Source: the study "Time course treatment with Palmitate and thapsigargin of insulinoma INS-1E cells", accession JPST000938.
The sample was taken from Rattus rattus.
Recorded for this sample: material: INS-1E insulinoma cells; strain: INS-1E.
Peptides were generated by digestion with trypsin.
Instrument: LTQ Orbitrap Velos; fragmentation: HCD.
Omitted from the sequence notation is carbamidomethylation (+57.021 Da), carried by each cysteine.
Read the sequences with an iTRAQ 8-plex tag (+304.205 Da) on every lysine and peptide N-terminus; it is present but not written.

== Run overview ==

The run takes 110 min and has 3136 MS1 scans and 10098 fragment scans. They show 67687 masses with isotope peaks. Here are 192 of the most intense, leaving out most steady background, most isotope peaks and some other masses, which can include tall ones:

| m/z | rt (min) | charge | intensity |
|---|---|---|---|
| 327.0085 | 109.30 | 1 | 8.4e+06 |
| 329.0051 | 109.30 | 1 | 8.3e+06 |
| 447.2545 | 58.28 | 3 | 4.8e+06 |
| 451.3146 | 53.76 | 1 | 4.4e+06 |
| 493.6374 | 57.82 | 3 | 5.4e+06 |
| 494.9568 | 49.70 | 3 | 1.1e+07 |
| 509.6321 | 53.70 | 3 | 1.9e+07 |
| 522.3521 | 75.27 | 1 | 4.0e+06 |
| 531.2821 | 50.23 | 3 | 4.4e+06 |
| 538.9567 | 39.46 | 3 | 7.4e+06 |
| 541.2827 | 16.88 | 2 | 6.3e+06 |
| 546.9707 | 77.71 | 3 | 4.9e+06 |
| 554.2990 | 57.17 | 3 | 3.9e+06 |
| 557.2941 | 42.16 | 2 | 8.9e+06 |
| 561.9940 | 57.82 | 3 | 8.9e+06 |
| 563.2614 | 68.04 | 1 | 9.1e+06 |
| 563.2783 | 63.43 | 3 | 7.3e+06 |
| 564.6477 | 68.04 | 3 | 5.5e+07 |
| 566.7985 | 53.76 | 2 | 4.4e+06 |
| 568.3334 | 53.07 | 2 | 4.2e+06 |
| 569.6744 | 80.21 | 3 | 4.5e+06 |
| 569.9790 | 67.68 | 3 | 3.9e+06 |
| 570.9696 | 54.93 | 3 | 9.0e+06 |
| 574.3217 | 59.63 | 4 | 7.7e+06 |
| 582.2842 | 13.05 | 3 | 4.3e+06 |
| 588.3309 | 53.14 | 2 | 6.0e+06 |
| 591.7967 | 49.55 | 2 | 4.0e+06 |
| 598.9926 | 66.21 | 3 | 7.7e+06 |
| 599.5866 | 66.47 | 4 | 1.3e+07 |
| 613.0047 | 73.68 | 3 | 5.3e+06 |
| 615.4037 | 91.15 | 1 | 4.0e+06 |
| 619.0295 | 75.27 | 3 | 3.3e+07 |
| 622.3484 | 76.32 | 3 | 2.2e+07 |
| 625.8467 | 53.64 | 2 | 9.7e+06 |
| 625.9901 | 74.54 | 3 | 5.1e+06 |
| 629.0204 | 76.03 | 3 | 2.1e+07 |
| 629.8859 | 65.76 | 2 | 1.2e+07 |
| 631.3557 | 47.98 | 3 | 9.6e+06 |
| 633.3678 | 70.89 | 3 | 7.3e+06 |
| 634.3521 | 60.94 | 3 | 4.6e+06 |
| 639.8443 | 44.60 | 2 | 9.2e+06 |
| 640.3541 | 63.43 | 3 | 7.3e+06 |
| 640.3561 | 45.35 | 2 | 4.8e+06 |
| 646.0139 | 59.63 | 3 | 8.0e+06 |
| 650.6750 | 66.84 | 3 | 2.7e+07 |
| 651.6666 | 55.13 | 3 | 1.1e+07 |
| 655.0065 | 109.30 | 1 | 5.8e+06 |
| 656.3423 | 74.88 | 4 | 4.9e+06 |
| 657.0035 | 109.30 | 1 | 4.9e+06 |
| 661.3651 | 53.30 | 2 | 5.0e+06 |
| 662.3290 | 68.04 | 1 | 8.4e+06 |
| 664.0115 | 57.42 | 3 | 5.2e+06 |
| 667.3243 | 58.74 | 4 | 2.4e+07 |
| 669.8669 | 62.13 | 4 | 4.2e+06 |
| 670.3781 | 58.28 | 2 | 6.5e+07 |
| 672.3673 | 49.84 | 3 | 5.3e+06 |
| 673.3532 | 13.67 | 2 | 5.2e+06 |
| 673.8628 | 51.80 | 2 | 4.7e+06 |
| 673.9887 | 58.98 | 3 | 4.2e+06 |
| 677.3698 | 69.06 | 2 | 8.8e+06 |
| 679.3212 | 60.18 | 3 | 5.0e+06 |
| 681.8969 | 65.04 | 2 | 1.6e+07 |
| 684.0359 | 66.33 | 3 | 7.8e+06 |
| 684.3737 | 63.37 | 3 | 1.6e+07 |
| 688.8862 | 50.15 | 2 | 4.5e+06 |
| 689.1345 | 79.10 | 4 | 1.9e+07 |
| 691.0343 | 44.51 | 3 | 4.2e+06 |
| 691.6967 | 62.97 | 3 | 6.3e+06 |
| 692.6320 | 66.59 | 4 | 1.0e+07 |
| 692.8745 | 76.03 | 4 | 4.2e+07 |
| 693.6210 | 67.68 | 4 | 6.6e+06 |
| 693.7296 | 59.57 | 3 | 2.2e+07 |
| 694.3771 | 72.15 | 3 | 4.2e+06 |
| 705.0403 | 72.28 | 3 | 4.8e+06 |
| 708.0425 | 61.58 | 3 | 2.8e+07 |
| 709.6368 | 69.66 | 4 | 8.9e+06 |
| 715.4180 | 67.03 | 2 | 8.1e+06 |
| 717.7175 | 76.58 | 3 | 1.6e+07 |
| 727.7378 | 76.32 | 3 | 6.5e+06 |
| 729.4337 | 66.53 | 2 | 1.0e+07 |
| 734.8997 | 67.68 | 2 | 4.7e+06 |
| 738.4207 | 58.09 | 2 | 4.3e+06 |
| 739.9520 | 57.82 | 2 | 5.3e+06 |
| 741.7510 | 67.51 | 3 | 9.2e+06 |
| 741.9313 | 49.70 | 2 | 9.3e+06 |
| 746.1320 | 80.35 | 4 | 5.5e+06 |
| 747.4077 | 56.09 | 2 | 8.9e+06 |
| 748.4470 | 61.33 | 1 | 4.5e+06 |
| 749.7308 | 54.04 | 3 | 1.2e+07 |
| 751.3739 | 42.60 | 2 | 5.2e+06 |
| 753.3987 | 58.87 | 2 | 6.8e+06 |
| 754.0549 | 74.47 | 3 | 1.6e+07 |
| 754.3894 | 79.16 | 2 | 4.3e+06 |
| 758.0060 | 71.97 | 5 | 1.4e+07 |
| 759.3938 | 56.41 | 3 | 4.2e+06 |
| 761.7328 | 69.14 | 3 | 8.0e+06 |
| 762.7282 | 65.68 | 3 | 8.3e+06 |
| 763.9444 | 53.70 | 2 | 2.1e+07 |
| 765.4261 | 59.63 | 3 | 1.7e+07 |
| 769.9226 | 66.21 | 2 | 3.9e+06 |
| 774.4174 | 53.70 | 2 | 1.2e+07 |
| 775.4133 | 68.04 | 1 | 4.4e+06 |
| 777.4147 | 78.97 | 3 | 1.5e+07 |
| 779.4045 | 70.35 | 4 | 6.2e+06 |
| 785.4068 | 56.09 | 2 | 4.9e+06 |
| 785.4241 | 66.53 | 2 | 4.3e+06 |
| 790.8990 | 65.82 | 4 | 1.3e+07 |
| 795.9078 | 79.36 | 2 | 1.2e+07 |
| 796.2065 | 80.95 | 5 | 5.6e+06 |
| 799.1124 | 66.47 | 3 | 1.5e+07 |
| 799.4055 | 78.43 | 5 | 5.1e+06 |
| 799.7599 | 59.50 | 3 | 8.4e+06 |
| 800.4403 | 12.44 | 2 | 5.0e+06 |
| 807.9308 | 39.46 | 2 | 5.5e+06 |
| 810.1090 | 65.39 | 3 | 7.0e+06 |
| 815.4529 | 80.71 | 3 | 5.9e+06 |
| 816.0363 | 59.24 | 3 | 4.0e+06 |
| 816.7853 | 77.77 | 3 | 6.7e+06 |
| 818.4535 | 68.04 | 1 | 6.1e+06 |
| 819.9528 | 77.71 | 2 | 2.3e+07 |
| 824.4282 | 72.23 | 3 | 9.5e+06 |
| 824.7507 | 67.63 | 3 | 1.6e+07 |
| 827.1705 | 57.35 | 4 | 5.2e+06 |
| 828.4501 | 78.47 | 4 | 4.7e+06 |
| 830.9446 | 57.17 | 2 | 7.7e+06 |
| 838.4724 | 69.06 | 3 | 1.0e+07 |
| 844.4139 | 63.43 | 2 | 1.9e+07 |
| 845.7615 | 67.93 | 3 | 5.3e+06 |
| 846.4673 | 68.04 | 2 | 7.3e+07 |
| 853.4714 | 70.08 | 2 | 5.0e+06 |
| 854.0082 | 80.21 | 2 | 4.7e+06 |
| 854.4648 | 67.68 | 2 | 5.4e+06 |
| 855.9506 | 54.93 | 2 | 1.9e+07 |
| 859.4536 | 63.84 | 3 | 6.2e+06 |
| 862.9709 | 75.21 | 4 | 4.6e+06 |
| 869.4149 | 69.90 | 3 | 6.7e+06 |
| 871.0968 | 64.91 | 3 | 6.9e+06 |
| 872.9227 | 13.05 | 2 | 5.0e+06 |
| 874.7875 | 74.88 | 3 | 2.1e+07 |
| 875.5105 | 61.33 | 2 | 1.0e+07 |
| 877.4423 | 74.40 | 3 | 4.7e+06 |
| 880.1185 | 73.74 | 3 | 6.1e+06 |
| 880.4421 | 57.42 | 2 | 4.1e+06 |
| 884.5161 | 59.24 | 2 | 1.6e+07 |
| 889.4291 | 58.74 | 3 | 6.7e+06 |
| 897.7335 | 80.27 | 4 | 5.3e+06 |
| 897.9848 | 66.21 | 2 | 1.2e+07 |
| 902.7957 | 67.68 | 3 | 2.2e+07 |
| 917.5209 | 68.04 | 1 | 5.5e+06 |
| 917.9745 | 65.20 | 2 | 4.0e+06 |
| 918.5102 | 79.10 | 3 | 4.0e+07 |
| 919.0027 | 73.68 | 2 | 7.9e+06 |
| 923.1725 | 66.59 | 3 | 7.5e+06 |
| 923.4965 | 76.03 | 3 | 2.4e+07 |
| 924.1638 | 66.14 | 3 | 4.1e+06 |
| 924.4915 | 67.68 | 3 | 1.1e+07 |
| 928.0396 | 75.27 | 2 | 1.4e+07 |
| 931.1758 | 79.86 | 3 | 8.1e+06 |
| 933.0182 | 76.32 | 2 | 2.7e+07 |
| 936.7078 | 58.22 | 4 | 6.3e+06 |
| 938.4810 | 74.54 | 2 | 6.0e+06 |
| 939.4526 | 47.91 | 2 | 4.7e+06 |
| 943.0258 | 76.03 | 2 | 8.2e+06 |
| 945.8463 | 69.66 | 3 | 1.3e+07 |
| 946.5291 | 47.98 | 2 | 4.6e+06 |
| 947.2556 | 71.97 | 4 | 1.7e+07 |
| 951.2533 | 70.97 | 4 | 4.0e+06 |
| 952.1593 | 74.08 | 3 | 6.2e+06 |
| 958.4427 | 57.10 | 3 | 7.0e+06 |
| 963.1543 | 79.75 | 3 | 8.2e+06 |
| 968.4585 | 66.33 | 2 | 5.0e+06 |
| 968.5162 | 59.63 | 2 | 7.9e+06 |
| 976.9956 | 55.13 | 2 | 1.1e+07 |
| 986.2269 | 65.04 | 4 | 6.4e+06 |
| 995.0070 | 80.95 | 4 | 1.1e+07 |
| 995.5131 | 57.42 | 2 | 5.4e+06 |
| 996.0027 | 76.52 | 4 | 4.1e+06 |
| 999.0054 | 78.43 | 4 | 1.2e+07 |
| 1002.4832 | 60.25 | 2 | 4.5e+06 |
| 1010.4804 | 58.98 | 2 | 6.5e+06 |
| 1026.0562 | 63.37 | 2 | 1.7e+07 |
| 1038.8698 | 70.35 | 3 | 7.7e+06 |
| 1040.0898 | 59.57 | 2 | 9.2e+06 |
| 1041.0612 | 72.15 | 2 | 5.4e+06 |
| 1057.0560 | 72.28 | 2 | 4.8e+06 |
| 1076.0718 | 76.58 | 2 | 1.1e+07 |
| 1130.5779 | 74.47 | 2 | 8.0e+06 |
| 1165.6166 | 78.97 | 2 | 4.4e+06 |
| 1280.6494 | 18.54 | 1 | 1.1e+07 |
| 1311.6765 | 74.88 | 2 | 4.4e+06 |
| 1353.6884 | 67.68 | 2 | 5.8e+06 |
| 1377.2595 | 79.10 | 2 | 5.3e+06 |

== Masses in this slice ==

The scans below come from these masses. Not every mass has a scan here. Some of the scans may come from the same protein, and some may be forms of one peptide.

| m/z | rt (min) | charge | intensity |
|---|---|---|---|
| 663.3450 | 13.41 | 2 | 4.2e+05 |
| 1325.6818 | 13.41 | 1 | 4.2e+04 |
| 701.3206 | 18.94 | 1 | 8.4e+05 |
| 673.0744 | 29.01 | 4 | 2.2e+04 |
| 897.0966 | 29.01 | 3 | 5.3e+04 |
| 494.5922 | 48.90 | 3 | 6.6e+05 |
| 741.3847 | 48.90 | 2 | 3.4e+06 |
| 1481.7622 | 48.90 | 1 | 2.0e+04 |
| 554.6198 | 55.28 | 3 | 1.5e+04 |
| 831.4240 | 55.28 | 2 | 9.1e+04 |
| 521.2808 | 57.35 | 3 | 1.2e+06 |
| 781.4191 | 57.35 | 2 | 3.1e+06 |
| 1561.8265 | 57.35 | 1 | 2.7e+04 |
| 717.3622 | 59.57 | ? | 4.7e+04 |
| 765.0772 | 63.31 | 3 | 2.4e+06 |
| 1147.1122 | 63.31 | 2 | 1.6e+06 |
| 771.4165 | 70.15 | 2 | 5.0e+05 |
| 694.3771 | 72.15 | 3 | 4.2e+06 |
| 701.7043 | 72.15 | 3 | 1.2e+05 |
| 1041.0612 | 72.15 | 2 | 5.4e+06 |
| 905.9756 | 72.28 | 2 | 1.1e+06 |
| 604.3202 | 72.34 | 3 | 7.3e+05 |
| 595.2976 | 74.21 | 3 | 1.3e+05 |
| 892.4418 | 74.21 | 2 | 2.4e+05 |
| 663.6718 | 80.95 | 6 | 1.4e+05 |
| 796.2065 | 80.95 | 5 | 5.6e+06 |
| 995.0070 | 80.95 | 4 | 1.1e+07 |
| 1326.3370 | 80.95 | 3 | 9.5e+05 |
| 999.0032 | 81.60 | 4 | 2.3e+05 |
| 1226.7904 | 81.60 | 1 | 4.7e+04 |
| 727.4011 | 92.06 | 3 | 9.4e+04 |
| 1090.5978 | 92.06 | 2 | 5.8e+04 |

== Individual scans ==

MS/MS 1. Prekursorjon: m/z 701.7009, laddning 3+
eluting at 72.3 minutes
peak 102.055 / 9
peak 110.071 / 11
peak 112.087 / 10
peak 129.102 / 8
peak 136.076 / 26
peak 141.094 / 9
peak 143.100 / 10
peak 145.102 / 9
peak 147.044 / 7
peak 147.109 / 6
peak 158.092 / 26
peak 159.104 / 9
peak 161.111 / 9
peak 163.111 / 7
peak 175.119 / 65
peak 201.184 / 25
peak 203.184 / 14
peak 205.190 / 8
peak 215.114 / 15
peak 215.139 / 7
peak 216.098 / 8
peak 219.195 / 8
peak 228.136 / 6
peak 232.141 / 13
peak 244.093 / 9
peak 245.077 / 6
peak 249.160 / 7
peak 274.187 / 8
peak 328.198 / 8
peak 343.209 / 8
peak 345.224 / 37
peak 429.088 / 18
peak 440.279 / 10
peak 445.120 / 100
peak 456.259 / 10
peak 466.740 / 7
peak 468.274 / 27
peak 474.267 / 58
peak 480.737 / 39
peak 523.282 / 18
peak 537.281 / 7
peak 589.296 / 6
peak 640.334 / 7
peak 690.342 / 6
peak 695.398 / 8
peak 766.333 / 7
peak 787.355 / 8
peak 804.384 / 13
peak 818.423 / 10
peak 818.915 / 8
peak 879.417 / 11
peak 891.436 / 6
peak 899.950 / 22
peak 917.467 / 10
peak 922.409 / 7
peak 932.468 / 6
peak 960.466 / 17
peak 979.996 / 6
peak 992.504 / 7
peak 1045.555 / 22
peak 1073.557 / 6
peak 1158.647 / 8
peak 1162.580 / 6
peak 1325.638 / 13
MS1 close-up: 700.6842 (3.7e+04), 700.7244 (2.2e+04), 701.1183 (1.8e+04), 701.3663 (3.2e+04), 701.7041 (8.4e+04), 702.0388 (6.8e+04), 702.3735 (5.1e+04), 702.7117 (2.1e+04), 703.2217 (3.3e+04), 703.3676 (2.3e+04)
Peak assignments:
y1 +R	175.119
y2 +G	232.141
y3 +L	345.224
y4 +E	474.267
y5 +D	589.296
y6 +T	690.342
y7 +N	804.384
y8 +I	917.467
y14++	818.423
b1 +Y	468.274
b3 +IN	695.398
b5 +E(+21.98)N	960.466
b6 +L	1073.557
y1-NH3	158.092
y2-NH3	215.114
y3-NH3	328.198
y4-H2O	456.259
y7-NH3	787.355
a1	440.279
a5	932.468
a6	1045.555
internal NT	216.098
internal IN	228.136
internal DE	245.077
imm. E	102.055
imm. R-NH3	112.087
imm. Y	136.076
y14++ isotope	818.915
Proposed peptide: YINENLIINTDELGR, carrying a sodium ion in place of a proton (+21.982 Da) at an undetermined site
Certainty: very likely, 90%
Next best: -
From: T-complex protein 1 subunit alpha (Tcp1, P28480, Rattus norvegicus)

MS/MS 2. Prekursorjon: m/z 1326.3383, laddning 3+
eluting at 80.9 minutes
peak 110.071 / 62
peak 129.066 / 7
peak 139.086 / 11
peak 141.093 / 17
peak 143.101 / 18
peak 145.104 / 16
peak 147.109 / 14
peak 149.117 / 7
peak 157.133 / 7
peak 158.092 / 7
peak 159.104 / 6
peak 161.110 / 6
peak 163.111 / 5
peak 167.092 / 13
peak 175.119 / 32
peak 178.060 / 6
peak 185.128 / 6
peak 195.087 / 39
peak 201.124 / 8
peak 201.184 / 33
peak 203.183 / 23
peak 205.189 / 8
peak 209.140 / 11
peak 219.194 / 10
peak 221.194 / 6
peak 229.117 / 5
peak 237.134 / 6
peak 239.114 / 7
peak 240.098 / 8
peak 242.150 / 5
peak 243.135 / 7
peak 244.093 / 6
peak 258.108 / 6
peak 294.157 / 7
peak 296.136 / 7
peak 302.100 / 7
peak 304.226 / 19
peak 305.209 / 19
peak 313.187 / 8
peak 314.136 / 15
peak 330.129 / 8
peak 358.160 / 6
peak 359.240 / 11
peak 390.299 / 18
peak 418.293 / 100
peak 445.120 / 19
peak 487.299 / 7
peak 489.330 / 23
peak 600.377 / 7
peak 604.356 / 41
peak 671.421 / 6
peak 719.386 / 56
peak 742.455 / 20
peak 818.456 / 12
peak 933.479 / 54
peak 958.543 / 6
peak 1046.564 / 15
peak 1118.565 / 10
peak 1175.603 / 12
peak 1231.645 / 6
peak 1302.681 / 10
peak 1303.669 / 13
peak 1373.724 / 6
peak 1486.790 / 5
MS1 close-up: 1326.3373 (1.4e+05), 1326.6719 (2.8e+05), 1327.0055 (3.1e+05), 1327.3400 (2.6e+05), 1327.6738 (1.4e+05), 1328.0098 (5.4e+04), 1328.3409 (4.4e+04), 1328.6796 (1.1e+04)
Peak assignments:
y1 +R	175.119
y3 +AI	359.240
y4 +Q	487.299
y5 +L	600.377
y6 +A	671.421
y7 +A	742.455
y9 +SE	958.543
y10 +C	1118.565
y11 +L	1231.645
y12 +A	1302.681
y13 +A	1373.724
y14 +L	1486.790
b1 +L	418.293
b2 +A	489.330
b3 +D	604.356
b4 +D	719.386
b5 +V	818.456
b6 +D	933.479
b7 +L	1046.564
b8 +E	1175.603
b9 +Q	1303.669
y1-NH3	158.092
a1	390.299
internal GA	129.066
internal LA-CO	157.133
internal HG-CO	167.092
internal LA	185.128
internal HG	195.087
internal DL-CO	201.124
internal HV-CO	209.140
internal DL	229.117
internal HV	237.134
internal TH	239.114
internal EQ-H2O	240.098
internal LQ	242.150
internal LE	243.135
internal NE	244.093
internal EQ	258.108
internal GHV	294.157
internal THG	296.136
internal ADD	302.100
internal ALQ	313.187
internal DDV	330.129
internal DLE	358.160
imm. H	110.071
cleaved tag	305.209
Proposed peptide: LADDVDLEQVANETHGHVGADLAALCSEAALQAIR
Certainty: near certain, 99%
Next best: -
From: Transitional endoplasmic reticulum ATPase (Vcp, P46462, Rattus norvegicus)

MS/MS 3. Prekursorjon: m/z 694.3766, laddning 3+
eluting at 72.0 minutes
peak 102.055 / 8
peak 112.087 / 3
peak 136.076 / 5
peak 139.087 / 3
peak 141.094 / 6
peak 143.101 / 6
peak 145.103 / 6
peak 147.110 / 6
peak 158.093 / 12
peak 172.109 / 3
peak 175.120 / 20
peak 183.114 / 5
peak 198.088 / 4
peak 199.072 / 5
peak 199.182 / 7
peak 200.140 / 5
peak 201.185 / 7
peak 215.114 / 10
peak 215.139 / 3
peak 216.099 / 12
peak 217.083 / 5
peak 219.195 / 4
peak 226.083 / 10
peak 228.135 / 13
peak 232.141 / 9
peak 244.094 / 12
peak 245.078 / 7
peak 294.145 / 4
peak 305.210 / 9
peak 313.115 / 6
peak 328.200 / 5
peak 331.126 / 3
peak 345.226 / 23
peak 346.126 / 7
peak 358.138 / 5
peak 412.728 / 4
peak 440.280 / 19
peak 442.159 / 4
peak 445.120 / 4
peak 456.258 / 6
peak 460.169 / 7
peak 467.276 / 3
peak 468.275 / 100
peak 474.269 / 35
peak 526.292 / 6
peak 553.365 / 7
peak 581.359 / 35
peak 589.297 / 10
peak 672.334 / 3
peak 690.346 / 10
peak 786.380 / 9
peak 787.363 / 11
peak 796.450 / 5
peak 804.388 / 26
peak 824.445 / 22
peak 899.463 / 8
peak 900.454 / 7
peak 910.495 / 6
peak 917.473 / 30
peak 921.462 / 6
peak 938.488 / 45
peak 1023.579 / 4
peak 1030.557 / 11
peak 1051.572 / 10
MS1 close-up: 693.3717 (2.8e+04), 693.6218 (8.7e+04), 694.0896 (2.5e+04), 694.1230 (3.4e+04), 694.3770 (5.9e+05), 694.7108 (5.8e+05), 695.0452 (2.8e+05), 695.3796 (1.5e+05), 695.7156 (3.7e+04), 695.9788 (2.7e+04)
Relative to scan 1, this peptide measures about 21.97 Da lighter. Shared peaks include scan 1's y1, y2, y3, y4, y5, y6, y7 and y8. Shifted by that mass: that scan's b5 to 938.488, b6 to 1051.572.
Peak assignments:
y1 +R	175.120
y2 +G	232.141
y3 +L	345.226
y4 +E	474.269
y5 +D	589.297
y6 +T	690.346
y7 +N	804.388
y8 +I	917.473
y9 +I	1030.557
b1 +Y	468.275
b2 +I	581.359
b4 +NE	824.445
b5 +N	938.488
b6 +L	1051.572
y1-NH3	158.093
y2-NH3	215.114
y3-NH3	328.200
y4-H2O	456.258
y6-H2O	672.334
y7-H2O	786.380
y7-NH3	787.363
y8-H2O	899.463
y8-NH3	900.454
b5-NH3	921.462
a1	440.280
a2	553.365
a4	796.450
a5	910.495
a6	1023.579
internal NT-H2O	198.088
internal TD-H2O	199.072
internal IN-CO	200.140
internal NT	216.099
internal TD	217.083
internal NE-H2O	226.083
internal IN	228.135
internal NE	244.094
internal DE	245.078
internal NTD-H2O	313.115
internal NTD	331.126
internal TDE	346.126
internal NEN	358.138
internal NTDE	460.169
imm. E	102.055
imm. R-NH3	112.087
imm. Y	136.076
cleaved tag	305.210
Proposed peptide: YINENLIINTDELGR
Certainty: near certain, 99%
Next best: -
From: T-complex protein 1 subunit alpha (Tcp1, P28480, Rattus norvegicus)

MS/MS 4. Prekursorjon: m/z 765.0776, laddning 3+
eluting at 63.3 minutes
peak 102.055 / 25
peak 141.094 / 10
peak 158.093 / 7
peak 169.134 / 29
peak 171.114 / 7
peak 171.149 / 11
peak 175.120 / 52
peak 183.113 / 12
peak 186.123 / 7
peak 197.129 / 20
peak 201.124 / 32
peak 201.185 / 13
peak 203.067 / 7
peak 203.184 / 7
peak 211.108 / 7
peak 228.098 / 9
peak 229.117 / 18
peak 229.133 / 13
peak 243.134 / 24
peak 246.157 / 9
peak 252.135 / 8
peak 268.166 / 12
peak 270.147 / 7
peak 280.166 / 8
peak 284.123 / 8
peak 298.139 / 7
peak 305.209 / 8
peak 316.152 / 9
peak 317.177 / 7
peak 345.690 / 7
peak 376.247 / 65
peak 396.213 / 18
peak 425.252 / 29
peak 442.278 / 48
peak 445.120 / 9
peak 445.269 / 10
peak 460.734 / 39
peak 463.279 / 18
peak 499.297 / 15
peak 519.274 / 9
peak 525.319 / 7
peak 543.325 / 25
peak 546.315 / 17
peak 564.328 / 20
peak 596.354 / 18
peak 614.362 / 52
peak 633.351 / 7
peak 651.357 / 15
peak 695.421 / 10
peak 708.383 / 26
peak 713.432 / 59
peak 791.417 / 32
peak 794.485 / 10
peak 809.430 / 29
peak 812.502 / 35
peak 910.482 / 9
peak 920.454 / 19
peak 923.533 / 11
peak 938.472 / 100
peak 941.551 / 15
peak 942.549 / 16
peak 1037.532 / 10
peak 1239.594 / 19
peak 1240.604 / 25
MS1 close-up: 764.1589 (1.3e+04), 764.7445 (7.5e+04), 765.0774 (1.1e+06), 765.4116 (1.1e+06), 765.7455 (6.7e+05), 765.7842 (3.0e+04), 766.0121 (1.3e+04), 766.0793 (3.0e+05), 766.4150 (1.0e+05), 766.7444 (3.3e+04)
Peak assignments:
y1 +R	175.120
y2 +A	246.157
y4 +PV	442.278
y5 +T	543.325
y6 +A	614.362
y7 +V	713.432
y8 +V	812.502
y9 +E	941.551
b1 +A	376.247
b2 +S	463.279
b3 +T	564.328
b4 +S	651.357
b5 +G	708.383
b6 +T	809.430
b7 +E	938.472
b8 +V	1037.532
b10 +SD	1239.594
y1-NH3	158.093
y2-NH3	229.133
y4-NH3	425.252
y5-H2O	525.319
y6-H2O	596.354
y7-H2O	695.421
y8-H2O	794.485
y9-H2O	923.533
b2-H2O	445.269
b3-H2O	546.315
b4-H2O	633.351
b6-H2O	791.417
b7-H2O	920.454
a7	910.482
internal PV-CO	169.134
internal VA	171.114
internal PV	197.129
internal EV-CO	201.124
internal SD	203.067
internal EV-H2O	211.108
internal EV	229.117
internal LE	243.134
internal ATP-H2O	252.135
internal PVA	268.166
internal ATP	270.147
internal EVS-H2O	298.139
internal EVS	316.152
imm. E	102.055
cleaved tag	305.209
y9 isotope	942.549
b10 isotope	1240.604
Proposed peptide: ASTSGTEVSDLEVVATPVAR
Certainty: near certain, 99%
Next best: -
From: Mitochondrial ribosomal protein S30 (Mrps30, A0A8I6AUY4, Rattus norvegicus)

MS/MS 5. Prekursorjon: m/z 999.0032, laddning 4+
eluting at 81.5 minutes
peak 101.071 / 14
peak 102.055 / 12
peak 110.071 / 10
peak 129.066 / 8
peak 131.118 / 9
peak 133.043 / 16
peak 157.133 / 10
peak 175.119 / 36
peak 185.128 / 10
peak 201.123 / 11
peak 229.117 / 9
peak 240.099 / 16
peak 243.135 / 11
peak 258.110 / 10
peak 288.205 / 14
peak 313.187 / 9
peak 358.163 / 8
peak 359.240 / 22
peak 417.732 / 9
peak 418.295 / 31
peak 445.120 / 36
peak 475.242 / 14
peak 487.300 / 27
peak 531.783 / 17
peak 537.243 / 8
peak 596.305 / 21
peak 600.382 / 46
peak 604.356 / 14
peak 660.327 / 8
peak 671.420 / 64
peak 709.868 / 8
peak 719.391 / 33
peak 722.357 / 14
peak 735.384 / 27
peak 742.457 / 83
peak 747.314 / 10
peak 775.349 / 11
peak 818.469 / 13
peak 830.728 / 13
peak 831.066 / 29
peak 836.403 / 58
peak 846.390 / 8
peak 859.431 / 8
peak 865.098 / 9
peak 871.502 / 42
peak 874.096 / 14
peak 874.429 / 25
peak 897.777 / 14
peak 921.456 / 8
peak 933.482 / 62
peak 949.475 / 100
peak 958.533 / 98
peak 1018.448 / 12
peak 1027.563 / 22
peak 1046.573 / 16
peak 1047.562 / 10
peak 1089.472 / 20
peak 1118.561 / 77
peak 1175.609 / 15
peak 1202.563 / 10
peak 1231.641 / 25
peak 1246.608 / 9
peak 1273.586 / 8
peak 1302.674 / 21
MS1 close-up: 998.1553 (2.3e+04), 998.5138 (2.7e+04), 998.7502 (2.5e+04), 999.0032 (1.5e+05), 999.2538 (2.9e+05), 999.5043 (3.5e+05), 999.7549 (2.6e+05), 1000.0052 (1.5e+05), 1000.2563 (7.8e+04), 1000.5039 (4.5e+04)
Peak assignments:
y1 +R	175.119
y2 +I	288.205
y3 +A	359.240
y4 +Q	487.300
y5 +L	600.382
y6 +A	671.420
y7 +A	742.457
y8 +E	871.502
y9 +S	958.533
y10 +C	1118.561
y11 +L	1231.641
y12 +A	1302.674
b1 +L	418.295
b3 +AD	604.356
b4 +D	719.391
b6 +VD	933.482
b7 +L	1046.573
b8 +E	1175.609
b17+++	722.357
b21+++	836.403
b22+++ +L	874.096
b23+++ +A	897.777
b24+++ +A	921.456
y14-NH3++	735.384
internal GA	129.066
internal LA-CO	157.133
internal LA	185.128
internal DL-CO	201.123
internal DL	229.117
internal EQ-H2O	240.099
internal LE	243.135
internal EQ	258.110
internal ALQ	313.187
internal DLE	358.163
imm. Q	101.071
imm. E	102.055
imm. H	110.071
imm. C(cam)	133.043
b22+++ isotope	874.429
b7 isotope	1047.562
Proposed peptide: LADDVDLEQVANETHGH(+15.99)VGADLAALCSEAALQAIR
Certainty: long shot, 30%
Next best: LADDVDLEQVANETH(+15.99)GHVGADLAALCSEAALQAIR [long shot, 30%]; anything else [toss-up, 40%]
Same sequence; the site is what is uncertain.
From: Transitional endoplasmic reticulum ATPase (Vcp, P46462, Rattus norvegicus), if the peptide is right

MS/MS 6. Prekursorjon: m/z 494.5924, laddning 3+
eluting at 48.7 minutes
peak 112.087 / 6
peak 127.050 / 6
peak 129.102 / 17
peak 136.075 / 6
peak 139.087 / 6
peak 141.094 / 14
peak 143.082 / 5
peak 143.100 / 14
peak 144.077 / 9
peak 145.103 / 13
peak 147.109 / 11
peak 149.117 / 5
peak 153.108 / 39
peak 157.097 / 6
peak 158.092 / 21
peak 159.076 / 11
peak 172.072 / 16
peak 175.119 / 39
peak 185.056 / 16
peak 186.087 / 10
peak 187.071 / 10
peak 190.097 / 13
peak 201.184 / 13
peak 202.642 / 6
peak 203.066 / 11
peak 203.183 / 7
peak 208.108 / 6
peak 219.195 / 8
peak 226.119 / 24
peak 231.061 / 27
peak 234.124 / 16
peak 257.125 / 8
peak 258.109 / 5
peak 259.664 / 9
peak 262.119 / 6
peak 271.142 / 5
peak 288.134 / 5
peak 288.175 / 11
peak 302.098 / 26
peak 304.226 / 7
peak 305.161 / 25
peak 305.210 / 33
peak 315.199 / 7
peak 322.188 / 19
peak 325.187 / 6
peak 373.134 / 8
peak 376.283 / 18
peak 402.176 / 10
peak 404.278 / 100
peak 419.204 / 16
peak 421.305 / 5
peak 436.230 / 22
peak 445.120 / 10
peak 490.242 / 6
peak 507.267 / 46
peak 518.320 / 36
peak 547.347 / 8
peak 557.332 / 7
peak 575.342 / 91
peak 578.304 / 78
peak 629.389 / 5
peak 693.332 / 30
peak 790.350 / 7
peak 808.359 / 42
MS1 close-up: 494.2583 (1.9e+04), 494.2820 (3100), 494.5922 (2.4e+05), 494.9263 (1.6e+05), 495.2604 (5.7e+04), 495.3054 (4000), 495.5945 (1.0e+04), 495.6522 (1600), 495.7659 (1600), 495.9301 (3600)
Peak assignments:
y1 +R	175.119
y2 +F	322.188
y3 +N	436.230
y4 +A	507.267
y5 +A	578.304
y6 +D	693.332
y7 +D	808.359
b1 +V	404.278
b2 +N	518.320
b3 +G	575.342
y1-NH3	158.092
y2-NH3	305.161
y3-NH3	419.204
y4-NH3	490.242
y7-H2O	790.350
b3-H2O	557.332
a1	376.283
a3	547.347
internal GV-CO	129.102
internal AA	143.082
internal NG-CO	144.077
internal GV	157.097
internal DA-CO	159.076
internal NG	172.072
internal AN	186.087
internal DA	187.071
internal DD-CO	203.066
internal DD	231.061
internal NF-CO	234.124
internal AAN	257.125
internal DAA	258.109
internal NF	262.119
internal NGV	271.142
internal DDA	302.098
internal DDAA	373.134
imm. R-NH3	112.087
cleaved tag	305.210
Proposed peptide: VNGVDDAANFR
Certainty: near certain, 99%
Next best: -
From: Unconventional myosin-Ib (Myo1b, Q05096, Rattus norvegicus)

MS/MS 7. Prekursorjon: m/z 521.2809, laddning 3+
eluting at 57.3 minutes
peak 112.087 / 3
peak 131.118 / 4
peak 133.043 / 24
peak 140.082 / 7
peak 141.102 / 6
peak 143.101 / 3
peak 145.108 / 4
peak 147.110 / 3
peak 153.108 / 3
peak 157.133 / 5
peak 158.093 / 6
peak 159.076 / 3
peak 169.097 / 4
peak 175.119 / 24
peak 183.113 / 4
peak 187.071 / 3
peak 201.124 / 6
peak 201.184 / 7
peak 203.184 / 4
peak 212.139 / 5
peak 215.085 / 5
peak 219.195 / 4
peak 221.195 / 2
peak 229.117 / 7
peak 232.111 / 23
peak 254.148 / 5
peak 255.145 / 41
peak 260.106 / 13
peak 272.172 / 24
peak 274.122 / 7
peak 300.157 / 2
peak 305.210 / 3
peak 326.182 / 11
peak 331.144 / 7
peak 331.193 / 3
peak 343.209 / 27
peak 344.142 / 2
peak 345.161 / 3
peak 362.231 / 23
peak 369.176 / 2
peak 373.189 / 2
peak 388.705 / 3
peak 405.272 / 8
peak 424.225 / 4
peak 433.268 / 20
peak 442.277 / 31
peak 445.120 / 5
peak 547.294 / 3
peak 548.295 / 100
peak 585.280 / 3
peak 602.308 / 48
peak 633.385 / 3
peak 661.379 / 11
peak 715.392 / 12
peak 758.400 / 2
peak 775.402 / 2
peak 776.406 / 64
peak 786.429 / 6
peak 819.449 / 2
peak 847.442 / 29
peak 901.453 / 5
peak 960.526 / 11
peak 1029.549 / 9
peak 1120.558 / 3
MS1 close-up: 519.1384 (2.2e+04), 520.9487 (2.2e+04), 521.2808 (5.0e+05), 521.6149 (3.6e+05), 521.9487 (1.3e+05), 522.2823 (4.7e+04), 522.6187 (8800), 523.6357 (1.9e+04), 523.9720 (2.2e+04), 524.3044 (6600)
Peak assignments:
y1 +R	175.119
y2 +P	272.172
y3 +A	343.209
y4 +V	442.277
y5 +C	602.308
y6 +L	715.392
y7 +A	786.429
y8 +D	901.453
b1 +G	362.231
b2 +A	433.268
b3 +D	548.295
b4 +I	661.379
b5 +D	776.406
b6 +A	847.442
b7 +L	960.526
b8 +C	1120.558
y1-NH3	158.093
y2-NH3	255.145
y3-NH3	326.182
y5-NH3	585.280
b5-H2O	758.400
a2	405.272
a4	633.385
a6	819.449
internal AP-CO	141.102
internal AD-CO	159.076
internal AP	169.097
internal AD	187.071
internal DI-CO	201.124
internal DI	229.117
internal CV-CO	232.111
internal CV	260.106
internal LC	274.122
internal ADI	300.157
internal CVA	331.144
internal DID	344.142
internal ALC	345.161
internal LCV	373.189
imm. R-NH3	112.087
imm. C(cam)	133.043
cleaved tag	305.210
Proposed peptide: GADIDALCVAPR
Certainty: near certain, 99%
Next best: -
From: Poly(A) polymerase (Papola, A0A8I6A6U9, Rattus norvegicus)

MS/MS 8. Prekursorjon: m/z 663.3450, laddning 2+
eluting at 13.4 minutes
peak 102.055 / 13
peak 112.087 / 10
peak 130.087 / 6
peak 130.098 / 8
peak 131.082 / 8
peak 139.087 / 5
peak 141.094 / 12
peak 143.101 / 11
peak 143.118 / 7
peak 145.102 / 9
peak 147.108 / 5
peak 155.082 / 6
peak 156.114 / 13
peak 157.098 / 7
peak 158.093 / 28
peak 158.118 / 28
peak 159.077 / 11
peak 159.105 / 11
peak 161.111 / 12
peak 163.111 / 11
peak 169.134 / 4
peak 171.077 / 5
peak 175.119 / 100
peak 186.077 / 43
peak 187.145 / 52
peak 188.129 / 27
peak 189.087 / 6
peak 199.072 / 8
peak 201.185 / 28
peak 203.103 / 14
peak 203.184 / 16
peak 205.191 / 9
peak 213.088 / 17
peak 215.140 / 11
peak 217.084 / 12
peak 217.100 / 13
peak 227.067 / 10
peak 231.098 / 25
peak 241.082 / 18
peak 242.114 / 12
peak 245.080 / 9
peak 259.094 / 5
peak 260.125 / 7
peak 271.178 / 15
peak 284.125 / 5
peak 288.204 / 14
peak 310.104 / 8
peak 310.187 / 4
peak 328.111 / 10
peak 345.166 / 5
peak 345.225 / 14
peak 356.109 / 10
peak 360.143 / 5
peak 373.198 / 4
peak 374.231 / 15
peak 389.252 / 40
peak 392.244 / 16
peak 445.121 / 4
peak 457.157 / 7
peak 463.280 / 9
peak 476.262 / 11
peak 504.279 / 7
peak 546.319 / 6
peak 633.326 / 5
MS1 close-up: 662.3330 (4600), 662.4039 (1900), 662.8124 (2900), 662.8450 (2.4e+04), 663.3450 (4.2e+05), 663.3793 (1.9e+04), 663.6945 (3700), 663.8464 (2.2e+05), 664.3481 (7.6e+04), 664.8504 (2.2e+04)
Peak assignments:
y1 +R	175.119
y2 +I	288.204
y3 +T	389.252
y4 +D	504.279
y5 +E	633.326
b1 +S	392.244
b2 +A	463.280
y1-NH3	158.093
y2-NH3	271.178
b3-H2O	546.319
internal TEE	360.143
imm. E	102.055
imm. R-NH3	112.087
Proposed peptide: SATEEDTIR
Certainty: near certain, 99%
Next best: -
From: LYR motif-containing protein 2 (Lyrm2, B2GV91, Rattus norvegicus)

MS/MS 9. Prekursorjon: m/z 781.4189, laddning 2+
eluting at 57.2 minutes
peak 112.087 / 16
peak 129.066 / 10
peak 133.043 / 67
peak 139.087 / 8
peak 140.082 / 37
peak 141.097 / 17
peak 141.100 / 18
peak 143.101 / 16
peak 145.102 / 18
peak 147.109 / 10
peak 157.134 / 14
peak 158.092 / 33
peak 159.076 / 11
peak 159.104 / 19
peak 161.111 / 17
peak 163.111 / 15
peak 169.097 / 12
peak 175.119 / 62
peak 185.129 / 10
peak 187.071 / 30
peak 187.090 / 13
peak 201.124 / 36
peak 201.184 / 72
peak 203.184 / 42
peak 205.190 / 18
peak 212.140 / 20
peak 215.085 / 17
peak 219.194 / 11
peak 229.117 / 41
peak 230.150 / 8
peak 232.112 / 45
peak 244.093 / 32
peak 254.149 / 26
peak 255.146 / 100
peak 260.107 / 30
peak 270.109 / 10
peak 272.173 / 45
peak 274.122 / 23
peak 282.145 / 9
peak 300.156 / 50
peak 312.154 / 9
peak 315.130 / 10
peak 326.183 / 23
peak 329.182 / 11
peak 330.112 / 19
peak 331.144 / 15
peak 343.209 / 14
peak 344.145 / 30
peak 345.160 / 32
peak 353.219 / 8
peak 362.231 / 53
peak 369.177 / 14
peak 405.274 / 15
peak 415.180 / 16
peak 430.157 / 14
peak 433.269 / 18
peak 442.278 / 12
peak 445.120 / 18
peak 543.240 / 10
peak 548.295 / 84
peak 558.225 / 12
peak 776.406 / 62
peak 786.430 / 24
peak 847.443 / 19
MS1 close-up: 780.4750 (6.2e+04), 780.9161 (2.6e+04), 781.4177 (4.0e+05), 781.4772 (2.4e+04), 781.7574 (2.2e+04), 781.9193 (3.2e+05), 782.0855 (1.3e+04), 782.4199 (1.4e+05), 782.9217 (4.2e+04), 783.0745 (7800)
The same neutral mass as scan 7, at another charge and at about the same time. The peaks in common include that scan's b3, b5, b6, y1, y2, y3, y4 and y7.
Peak assignments:
y1 +R	175.119
y2 +P	272.173
y3 +A	343.209
y4 +V	442.278
y7 +ALC	786.430
b1 +G	362.231
b2 +A	433.269
b3 +D	548.295
b5 +ID	776.406
b6 +A	847.443
y1-NH3	158.092
y2-NH3	255.146
y3-NH3	326.183
a2	405.274
internal ADI	300.156
internal CVA	331.144
internal DID	344.145
internal ALC	345.160
internal ADID	415.180
imm. R-NH3	112.087
imm. C(cam)	133.043
Proposed peptide: GADIDALCVAPR
Certainty: near certain, 99%
Next best: -
From: Poly(A) polymerase (Papola, A0A8I6A6U9, Rattus norvegicus)

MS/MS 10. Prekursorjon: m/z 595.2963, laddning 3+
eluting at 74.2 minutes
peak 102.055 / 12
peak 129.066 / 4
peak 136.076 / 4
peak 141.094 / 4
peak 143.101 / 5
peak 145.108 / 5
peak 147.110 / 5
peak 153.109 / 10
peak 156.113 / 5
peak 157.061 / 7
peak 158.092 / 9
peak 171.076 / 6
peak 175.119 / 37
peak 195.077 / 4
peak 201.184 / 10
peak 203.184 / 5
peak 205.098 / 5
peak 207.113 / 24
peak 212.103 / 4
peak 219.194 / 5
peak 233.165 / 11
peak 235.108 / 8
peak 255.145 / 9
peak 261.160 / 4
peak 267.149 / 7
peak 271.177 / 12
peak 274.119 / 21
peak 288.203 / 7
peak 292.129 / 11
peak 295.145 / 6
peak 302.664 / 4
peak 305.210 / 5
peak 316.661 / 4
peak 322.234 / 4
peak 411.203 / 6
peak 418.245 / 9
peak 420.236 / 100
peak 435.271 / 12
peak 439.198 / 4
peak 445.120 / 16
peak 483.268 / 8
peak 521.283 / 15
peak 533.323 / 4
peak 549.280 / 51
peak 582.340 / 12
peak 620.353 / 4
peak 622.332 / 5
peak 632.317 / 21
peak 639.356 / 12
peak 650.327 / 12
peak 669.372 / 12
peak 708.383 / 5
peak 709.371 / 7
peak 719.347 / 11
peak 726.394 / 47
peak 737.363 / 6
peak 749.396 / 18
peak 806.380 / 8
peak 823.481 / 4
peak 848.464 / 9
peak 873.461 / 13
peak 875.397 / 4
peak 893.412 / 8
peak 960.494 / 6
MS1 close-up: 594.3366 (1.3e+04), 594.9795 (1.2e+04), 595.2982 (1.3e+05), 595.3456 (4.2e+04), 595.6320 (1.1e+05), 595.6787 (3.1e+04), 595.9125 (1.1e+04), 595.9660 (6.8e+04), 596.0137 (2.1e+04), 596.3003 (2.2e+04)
Peak assignments:
y1 +R	175.119
y2 +L	288.203
y3 +F	435.271
y4 +F	582.340
y5 +S	669.372
y6 +G	726.394
y7 +F	873.461
y8 +S	960.494
b1 +D	420.236
b2 +E	549.280
b3 +T	650.327
b4 +S	737.363
y1-NH3	158.092
y2-NH3	271.177
y3-NH3	418.245
y6-H2O	708.383
y6-NH3	709.371
b3-H2O	632.317
b4-H2O	719.347
b5-H2O	806.380
b6-H2O	893.412
a2	521.283
a3	622.332
internal FG	205.098
internal SF-CO	207.113
internal FL-CO	233.165
internal SF	235.108
internal FL	261.160
internal FF-CO	267.149
internal SFG-H2O	274.119
internal SFG	292.129
internal FF	295.145
internal FGSF	439.198
imm. E	102.055
cleaved tag	305.210
Proposed peptide: DETSSSFGSFFLR
Certainty: near certain, 99%
Next best: -
From: Leucine-rich PPR motif-containing protein, mitochondrial (Lrpprc, Q5SGE0, Rattus norvegicus)

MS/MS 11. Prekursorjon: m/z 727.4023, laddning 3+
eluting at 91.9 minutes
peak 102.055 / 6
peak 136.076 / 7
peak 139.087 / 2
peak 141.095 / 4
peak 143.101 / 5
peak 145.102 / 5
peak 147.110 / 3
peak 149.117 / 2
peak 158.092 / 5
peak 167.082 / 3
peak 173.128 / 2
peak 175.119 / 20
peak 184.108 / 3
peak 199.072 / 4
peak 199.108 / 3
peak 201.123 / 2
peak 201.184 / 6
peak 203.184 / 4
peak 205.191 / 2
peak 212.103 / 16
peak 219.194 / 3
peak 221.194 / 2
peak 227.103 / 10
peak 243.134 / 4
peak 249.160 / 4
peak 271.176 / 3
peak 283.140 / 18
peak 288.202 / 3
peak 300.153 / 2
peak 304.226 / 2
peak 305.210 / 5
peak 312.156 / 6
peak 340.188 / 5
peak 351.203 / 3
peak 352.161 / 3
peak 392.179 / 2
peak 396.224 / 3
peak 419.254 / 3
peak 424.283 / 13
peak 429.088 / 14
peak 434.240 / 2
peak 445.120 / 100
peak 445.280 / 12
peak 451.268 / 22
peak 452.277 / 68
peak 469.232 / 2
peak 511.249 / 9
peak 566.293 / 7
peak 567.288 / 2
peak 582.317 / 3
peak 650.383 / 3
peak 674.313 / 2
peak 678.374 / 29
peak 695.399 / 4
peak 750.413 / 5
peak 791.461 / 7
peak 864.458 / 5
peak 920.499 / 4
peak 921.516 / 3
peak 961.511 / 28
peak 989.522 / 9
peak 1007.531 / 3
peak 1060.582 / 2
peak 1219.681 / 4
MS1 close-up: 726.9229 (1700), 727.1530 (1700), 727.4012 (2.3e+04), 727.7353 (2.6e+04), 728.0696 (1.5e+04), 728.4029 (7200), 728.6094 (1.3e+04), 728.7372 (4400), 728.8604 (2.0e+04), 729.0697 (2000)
Peak assignments:
y1 +R	175.119
y2 +I	288.202
y3 +Y	451.268
y4 +D	566.293
y5++ +L	340.188
y6 +A	750.413
y7 +N	864.458
y8 +P	961.511
y9 +V	1060.582
b1 +F	452.277
b3 +PE	678.374
b4 +L	791.461
b5 +E	920.499
b6 +S	1007.531
b8 +LV	1219.681
y1-NH3	158.092
y2-NH3	271.176
y3-NH3	434.240
b6-H2O	989.522
a1	424.283
a3	650.383
internal SL-CO	173.128
internal PN-CO	184.108
internal PE-CO	199.108
internal SL	201.123
internal PN	212.103
internal PE	227.103
internal EL	243.134
internal PNA	283.140
internal ALD	300.153
internal LDY	392.179
internal PNAL	396.224
internal PELE	469.232
internal PNALD	511.249
internal PNALDY	674.313
imm. E	102.055
imm. Y	136.076
cleaved tag	305.210
y4 isotope	567.288
b5 isotope	921.516
Proposed peptide: FPELESLVPNALDYIR
Certainty: near certain, 99%
Next best: -
From: U4/U6 small nuclear ribonucleoprotein Prp31 (Prpf31, A6KS26, Rattus norvegicus)

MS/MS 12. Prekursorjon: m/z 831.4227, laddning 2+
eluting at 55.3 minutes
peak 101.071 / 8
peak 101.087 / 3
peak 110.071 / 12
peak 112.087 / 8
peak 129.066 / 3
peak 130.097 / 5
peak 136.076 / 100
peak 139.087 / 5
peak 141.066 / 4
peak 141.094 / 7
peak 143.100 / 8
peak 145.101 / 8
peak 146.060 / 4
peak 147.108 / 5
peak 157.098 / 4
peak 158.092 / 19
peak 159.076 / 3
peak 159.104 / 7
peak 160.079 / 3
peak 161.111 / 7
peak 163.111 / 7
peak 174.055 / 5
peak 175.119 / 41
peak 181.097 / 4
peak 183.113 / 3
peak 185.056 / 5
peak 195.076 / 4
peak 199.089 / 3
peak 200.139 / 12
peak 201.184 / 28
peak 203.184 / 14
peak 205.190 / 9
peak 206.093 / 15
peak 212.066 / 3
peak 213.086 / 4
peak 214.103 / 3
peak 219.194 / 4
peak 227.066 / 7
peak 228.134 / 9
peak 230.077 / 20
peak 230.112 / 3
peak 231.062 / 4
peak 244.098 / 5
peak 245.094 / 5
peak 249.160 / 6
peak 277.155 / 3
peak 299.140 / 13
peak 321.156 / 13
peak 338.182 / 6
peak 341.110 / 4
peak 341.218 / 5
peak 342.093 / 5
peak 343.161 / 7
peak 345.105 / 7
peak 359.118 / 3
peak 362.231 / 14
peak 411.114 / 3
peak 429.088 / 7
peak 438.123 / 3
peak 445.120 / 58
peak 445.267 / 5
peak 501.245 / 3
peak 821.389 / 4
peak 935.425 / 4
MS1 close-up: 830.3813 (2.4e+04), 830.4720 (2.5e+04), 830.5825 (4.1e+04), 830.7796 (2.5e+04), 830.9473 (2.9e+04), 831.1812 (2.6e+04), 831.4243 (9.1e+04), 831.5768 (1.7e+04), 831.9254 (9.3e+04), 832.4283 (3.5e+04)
Peak assignments:
y1 +R	175.119
y2 +Y	338.182
y3 +Y	501.245
b1 +G	362.231
b5	821.389
b6 +N	935.425
y1-NH3	158.092
y2-NH3	321.156
b2-H2O	445.267
internal NLL	341.218
internal DNL	343.161
internal DDN	345.105
internal QDD	359.118
imm. Q	101.071
imm. R-NH3	112.087
imm. Y	136.076
Proposed peptide: GTQDDNLLYYR
Certainty: near certain, 99%
Next best: -
From: Laminin subunit alpha-5 (Lama5, F1MAN8, Rattus norvegicus)

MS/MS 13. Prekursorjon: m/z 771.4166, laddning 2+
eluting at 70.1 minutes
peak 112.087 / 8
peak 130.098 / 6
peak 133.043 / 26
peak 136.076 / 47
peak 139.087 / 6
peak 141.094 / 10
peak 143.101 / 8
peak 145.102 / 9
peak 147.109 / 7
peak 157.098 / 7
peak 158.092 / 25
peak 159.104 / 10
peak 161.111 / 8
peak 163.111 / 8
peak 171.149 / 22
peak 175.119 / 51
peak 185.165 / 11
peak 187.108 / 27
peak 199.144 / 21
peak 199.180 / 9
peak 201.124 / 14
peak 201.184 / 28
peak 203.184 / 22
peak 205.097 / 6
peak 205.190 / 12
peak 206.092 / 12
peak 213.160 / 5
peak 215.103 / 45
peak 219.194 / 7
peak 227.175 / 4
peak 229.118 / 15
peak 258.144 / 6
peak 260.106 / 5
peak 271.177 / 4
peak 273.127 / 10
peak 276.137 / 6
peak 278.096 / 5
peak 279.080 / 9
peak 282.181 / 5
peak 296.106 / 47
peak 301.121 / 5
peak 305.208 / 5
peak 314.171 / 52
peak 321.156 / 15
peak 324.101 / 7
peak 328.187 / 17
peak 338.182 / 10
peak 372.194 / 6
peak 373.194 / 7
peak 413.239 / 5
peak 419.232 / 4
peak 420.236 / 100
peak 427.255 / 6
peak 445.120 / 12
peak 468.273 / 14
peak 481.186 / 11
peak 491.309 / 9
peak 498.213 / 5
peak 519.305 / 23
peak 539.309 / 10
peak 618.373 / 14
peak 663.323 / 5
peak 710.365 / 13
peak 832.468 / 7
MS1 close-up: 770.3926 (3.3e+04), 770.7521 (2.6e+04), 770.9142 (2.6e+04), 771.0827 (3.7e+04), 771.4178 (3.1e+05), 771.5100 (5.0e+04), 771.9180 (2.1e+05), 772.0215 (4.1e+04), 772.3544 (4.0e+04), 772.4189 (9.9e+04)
Peak assignments:
y1 +R	175.119
y2 +Y	338.182
y3 +C	498.213
y5 +LV	710.365
b1 +D	420.236
b2 +V	519.305
b3 +V	618.373
b5 +VD	832.468
y1-NH3	158.092
y2-NH3	321.156
y3-NH3	481.186
a2	491.309
internal VVD	314.171
internal VDL	328.187
internal LVC	373.194
internal VVVD	413.239
internal VVDL	427.255
imm. R-NH3	112.087
imm. C(cam)	133.043
imm. Y	136.076
cleaved tag	305.208
Proposed peptide: DVVVDLVCYR
Certainty: near certain, 99%
Next best: -
From: 2-oxoglutarate dehydrogenase-like, mitochondrial (Ogdhl, D3ZQD3, Rattus norvegicus) (or a close relative)

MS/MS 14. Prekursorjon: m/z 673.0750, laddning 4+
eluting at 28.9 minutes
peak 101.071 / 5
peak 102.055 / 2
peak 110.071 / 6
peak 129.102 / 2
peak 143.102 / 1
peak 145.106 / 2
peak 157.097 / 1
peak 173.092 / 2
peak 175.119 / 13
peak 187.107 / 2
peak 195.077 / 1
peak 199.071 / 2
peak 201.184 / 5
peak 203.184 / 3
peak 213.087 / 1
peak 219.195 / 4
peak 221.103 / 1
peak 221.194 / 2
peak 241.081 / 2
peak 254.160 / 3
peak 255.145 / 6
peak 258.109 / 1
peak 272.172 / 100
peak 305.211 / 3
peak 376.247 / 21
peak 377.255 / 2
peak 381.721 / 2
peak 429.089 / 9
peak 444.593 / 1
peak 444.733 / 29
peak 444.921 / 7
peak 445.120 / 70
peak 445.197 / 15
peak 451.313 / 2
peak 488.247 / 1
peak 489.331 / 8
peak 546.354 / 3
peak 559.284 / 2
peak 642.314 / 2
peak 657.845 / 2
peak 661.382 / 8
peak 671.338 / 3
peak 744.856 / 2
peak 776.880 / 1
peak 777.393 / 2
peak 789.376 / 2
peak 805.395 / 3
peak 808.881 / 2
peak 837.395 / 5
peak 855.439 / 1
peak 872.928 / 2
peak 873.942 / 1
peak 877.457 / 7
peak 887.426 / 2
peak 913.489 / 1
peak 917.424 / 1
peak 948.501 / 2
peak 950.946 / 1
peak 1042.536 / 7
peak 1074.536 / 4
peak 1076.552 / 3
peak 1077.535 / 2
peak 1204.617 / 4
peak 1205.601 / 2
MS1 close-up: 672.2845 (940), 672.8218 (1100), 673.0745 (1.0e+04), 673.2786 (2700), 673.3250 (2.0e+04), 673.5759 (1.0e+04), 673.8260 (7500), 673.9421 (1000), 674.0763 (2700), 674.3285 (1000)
Peak assignments:
y1 +R	175.119
y2 +P	272.172
y4 +TD	488.247
y5 +A	559.284
y7 +ET	789.376
y8 +Q	917.424
b1 +A	376.247
b2 +L	489.331
b3 +G	546.354
b4 +D	661.382
b6 +TD	877.457
b7 +A	948.501
b8 +Q	1076.552
b9 +Q	1204.617
b10++ +H	671.338
b11++ +M(+15.99)	744.856
b12++ +Q	808.881
b13++ +G	837.395
y2-H2O	254.160
y2-NH3	255.145
y6-H2O	642.314
internal GV-CO	129.102
internal GV	157.097
internal TA	173.092
internal DP	213.087
internal QE	258.109
imm. Q	101.071
imm. E	102.055
imm. H	110.071
cleaved tag	305.211
b1 isotope	377.255
b9 isotope	1205.601
Proposed peptide: ALGDTDAQQHM(+15.99)QGVQETATDPR
Certainty: near certain, 99%
Next best: -
From: Hyccin PI4KA lipid kinase complex subunit 1 (Hycc1, A0A0G2K3C7, Rattus norvegicus)

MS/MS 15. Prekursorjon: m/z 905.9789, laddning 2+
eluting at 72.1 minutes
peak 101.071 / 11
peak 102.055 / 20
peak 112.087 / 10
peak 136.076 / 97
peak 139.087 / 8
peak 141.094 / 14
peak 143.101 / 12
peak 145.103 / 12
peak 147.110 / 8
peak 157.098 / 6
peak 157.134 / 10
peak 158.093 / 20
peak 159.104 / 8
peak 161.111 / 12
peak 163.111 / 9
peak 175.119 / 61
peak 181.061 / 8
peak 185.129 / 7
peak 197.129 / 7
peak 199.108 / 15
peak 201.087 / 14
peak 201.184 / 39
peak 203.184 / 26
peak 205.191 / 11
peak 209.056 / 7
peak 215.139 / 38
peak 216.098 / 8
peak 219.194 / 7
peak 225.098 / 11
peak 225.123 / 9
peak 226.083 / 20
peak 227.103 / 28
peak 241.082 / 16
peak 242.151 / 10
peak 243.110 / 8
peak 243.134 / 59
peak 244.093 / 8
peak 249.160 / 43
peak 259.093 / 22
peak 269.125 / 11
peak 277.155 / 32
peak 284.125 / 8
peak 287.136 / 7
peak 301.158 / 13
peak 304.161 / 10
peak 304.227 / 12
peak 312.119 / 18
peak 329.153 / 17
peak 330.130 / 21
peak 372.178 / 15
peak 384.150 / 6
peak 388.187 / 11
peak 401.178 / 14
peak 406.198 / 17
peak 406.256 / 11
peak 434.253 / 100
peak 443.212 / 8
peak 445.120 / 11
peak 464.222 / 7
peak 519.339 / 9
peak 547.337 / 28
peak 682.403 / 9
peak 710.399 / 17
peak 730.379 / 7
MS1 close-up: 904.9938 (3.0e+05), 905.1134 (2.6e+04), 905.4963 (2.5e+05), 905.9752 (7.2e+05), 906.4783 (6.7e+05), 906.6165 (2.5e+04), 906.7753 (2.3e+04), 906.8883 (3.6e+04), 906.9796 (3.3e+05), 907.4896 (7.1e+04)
Peak assignments:
y1 +R	175.119
y2 +E	304.161
y6	730.379
b1 +E	434.253
b2 +L	547.337
b3 +Y	710.399
y1-NH3	158.093
y2-NH3	287.136
y3-NH3	401.178
a1	406.256
a2	519.339
a3	682.403
internal EEA-H2O	312.119
internal EEA	330.130
internal LEE	372.178
internal YLE-H2O	388.187
internal YLE	406.198
internal LEEA	443.212
imm. Q	101.071
imm. E	102.055
imm. R-NH3	112.087
imm. Y	136.076
Proposed peptide: ELYLEEALQNER
Certainty: near certain, 99%
Next best: -
From: Ethylmalonyl-CoA decarboxylase (Echdc1, Q6AYG5, Rattus norvegicus)

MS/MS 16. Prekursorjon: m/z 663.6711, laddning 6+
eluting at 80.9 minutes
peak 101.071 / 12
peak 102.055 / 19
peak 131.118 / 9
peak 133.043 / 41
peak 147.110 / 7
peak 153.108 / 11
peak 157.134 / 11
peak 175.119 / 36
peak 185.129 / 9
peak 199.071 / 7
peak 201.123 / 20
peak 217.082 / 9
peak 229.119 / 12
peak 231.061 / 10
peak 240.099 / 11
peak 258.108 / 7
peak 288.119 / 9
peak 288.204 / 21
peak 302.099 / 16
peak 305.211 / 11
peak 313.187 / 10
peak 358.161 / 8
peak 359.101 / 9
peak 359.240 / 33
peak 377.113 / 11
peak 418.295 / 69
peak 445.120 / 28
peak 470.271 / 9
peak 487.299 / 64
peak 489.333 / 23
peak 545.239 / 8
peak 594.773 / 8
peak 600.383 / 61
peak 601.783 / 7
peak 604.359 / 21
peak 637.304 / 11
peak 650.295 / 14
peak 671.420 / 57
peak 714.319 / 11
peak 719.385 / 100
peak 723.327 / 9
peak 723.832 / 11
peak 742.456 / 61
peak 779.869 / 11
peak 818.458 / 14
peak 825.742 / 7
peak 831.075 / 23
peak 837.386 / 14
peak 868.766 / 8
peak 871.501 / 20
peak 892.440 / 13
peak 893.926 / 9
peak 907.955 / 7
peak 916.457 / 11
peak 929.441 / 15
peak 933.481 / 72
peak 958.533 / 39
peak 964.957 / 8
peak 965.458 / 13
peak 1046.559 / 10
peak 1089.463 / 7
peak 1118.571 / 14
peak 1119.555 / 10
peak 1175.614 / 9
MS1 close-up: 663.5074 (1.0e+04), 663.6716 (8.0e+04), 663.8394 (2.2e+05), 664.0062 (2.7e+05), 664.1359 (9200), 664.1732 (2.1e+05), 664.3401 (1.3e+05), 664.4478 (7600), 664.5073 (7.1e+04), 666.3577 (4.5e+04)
The same neutral mass as scan 2, at another charge and at about the same time. The peaks in common include scan 2's y1, y3, y4, y5, y6, y7, y9 and y10.
Peak assignments:
y1 +R	175.119
y2 +I	288.204
y3 +A	359.240
y4 +Q	487.299
y5 +L	600.383
y6 +A	671.420
y7 +A	742.456
y8 +E	871.501
y9 +S	958.533
y10 +C	1118.571
b1 +L	418.295
b2 +A	489.333
b3 +D	604.359
b4 +D	719.385
b5 +V	818.458
b6 +D	933.481
b7 +L	1046.559
b8 +E	1175.614
b21+++	831.075
b22+++ +L	868.766
b23+++ +A	892.440
y4-NH3	470.271
internal LA-CO	157.134
internal LA	185.129
internal SE-H2O	199.071
internal DL-CO	201.123
internal SE	217.082
internal DL	229.119
internal DD	231.061
internal EQ-H2O	240.099
internal EQ	258.108
internal SEA	288.119
internal ADD	302.099
internal ALQ	313.187
internal DLE	358.161
internal CSE-H2O	359.101
internal CSE	377.113
imm. Q	101.071
imm. E	102.055
imm. C(cam)	133.043
cleaved tag	305.211
Proposed peptide: LADDVDLEQVANETHGHVGADLAALCSEAALQAIR
Certainty: near certain, 99%
Next best: -
From: Transitional endoplasmic reticulum ATPase (Vcp, P46462, Rattus norvegicus)

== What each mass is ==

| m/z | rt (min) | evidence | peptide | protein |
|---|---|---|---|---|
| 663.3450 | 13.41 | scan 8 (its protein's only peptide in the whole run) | SATEEDTIR | Lyrm2 (rests on one peptide) |
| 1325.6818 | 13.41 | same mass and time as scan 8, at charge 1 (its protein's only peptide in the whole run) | SATEEDTIR | Lyrm2 (rests on one peptide) |
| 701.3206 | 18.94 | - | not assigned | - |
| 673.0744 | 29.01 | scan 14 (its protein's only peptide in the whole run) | ALGDTDAQQHM(+15.99)QGVQETATDPR | Hycc1 (rests on one peptide) |
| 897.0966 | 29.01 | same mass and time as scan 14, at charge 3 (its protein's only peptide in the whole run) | ALGDTDAQQHM(+15.99)QGVQETATDPR | Hycc1 (rests on one peptide) |
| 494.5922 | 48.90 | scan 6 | VNGVDDAANFR | Myo1b |
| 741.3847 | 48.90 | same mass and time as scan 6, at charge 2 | VNGVDDAANFR | Myo1b |
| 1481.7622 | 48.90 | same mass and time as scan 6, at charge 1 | VNGVDDAANFR | Myo1b |
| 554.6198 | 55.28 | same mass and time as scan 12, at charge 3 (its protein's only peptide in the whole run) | GTQDDNLLYYR | Lama5 (rests on one peptide) |
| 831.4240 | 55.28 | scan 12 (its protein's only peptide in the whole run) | GTQDDNLLYYR | Lama5 (rests on one peptide) |
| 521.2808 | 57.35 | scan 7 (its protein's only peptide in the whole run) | GADIDALCVAPR | Papola (rests on one peptide) |
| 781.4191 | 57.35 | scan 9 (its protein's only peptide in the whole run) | GADIDALCVAPR | Papola (rests on one peptide) |
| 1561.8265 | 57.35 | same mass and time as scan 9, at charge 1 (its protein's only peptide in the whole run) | GADIDALCVAPR | Papola (rests on one peptide) |
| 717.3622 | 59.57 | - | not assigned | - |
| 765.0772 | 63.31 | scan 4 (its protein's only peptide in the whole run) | ASTSGTEVSDLEVVATPVAR | Mrps30 (rests on one peptide) |
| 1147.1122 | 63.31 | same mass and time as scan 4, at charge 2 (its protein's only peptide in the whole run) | ASTSGTEVSDLEVVATPVAR | Mrps30 (rests on one peptide) |
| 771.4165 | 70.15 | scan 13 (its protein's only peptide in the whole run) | DVVVDLVCYR | Ogdhl (or a close relative) (rests on one peptide) |
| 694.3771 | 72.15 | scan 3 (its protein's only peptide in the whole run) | YINENLIINTDELGR | Tcp1 (rests on one peptide) |
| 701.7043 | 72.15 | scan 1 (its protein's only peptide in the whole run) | YINENLIINTDELGR with a sodium ion in place of a proton (+21.982 Da); the site is not settled | Tcp1 (rests on one peptide) |
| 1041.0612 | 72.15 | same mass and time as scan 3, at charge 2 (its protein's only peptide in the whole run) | YINENLIINTDELGR | Tcp1 (rests on one peptide) |
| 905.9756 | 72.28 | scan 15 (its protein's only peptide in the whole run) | ELYLEEALQNER | Echdc1 (rests on one peptide) |
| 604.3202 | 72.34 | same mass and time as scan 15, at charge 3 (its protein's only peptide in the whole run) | ELYLEEALQNER | Echdc1 (rests on one peptide) |
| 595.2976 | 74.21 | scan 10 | DETSSSFGSFFLR | Lrpprc |
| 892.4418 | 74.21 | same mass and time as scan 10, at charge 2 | DETSSSFGSFFLR | Lrpprc |
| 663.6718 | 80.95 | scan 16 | LADDVDLEQVANETHGHVGADLAALCSEAALQAIR | Vcp |
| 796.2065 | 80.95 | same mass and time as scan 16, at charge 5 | LADDVDLEQVANETHGHVGADLAALCSEAALQAIR | Vcp |
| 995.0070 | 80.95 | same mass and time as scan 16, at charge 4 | LADDVDLEQVANETHGHVGADLAALCSEAALQAIR | Vcp |
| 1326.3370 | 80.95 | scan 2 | LADDVDLEQVANETHGHVGADLAALCSEAALQAIR | Vcp |
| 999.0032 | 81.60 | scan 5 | LADDVDLEQVANETHGH(+15.99)VGADLAALCSEAALQAIR (only a guess) | Vcp, if the peptide is right |
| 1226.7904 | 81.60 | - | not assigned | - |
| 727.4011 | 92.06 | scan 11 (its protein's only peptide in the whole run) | FPELESLVPNALDYIR | Prpf31 (rests on one peptide) |
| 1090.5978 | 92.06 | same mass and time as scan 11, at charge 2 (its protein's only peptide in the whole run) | FPELESLVPNALDYIR | Prpf31 (rests on one peptide) |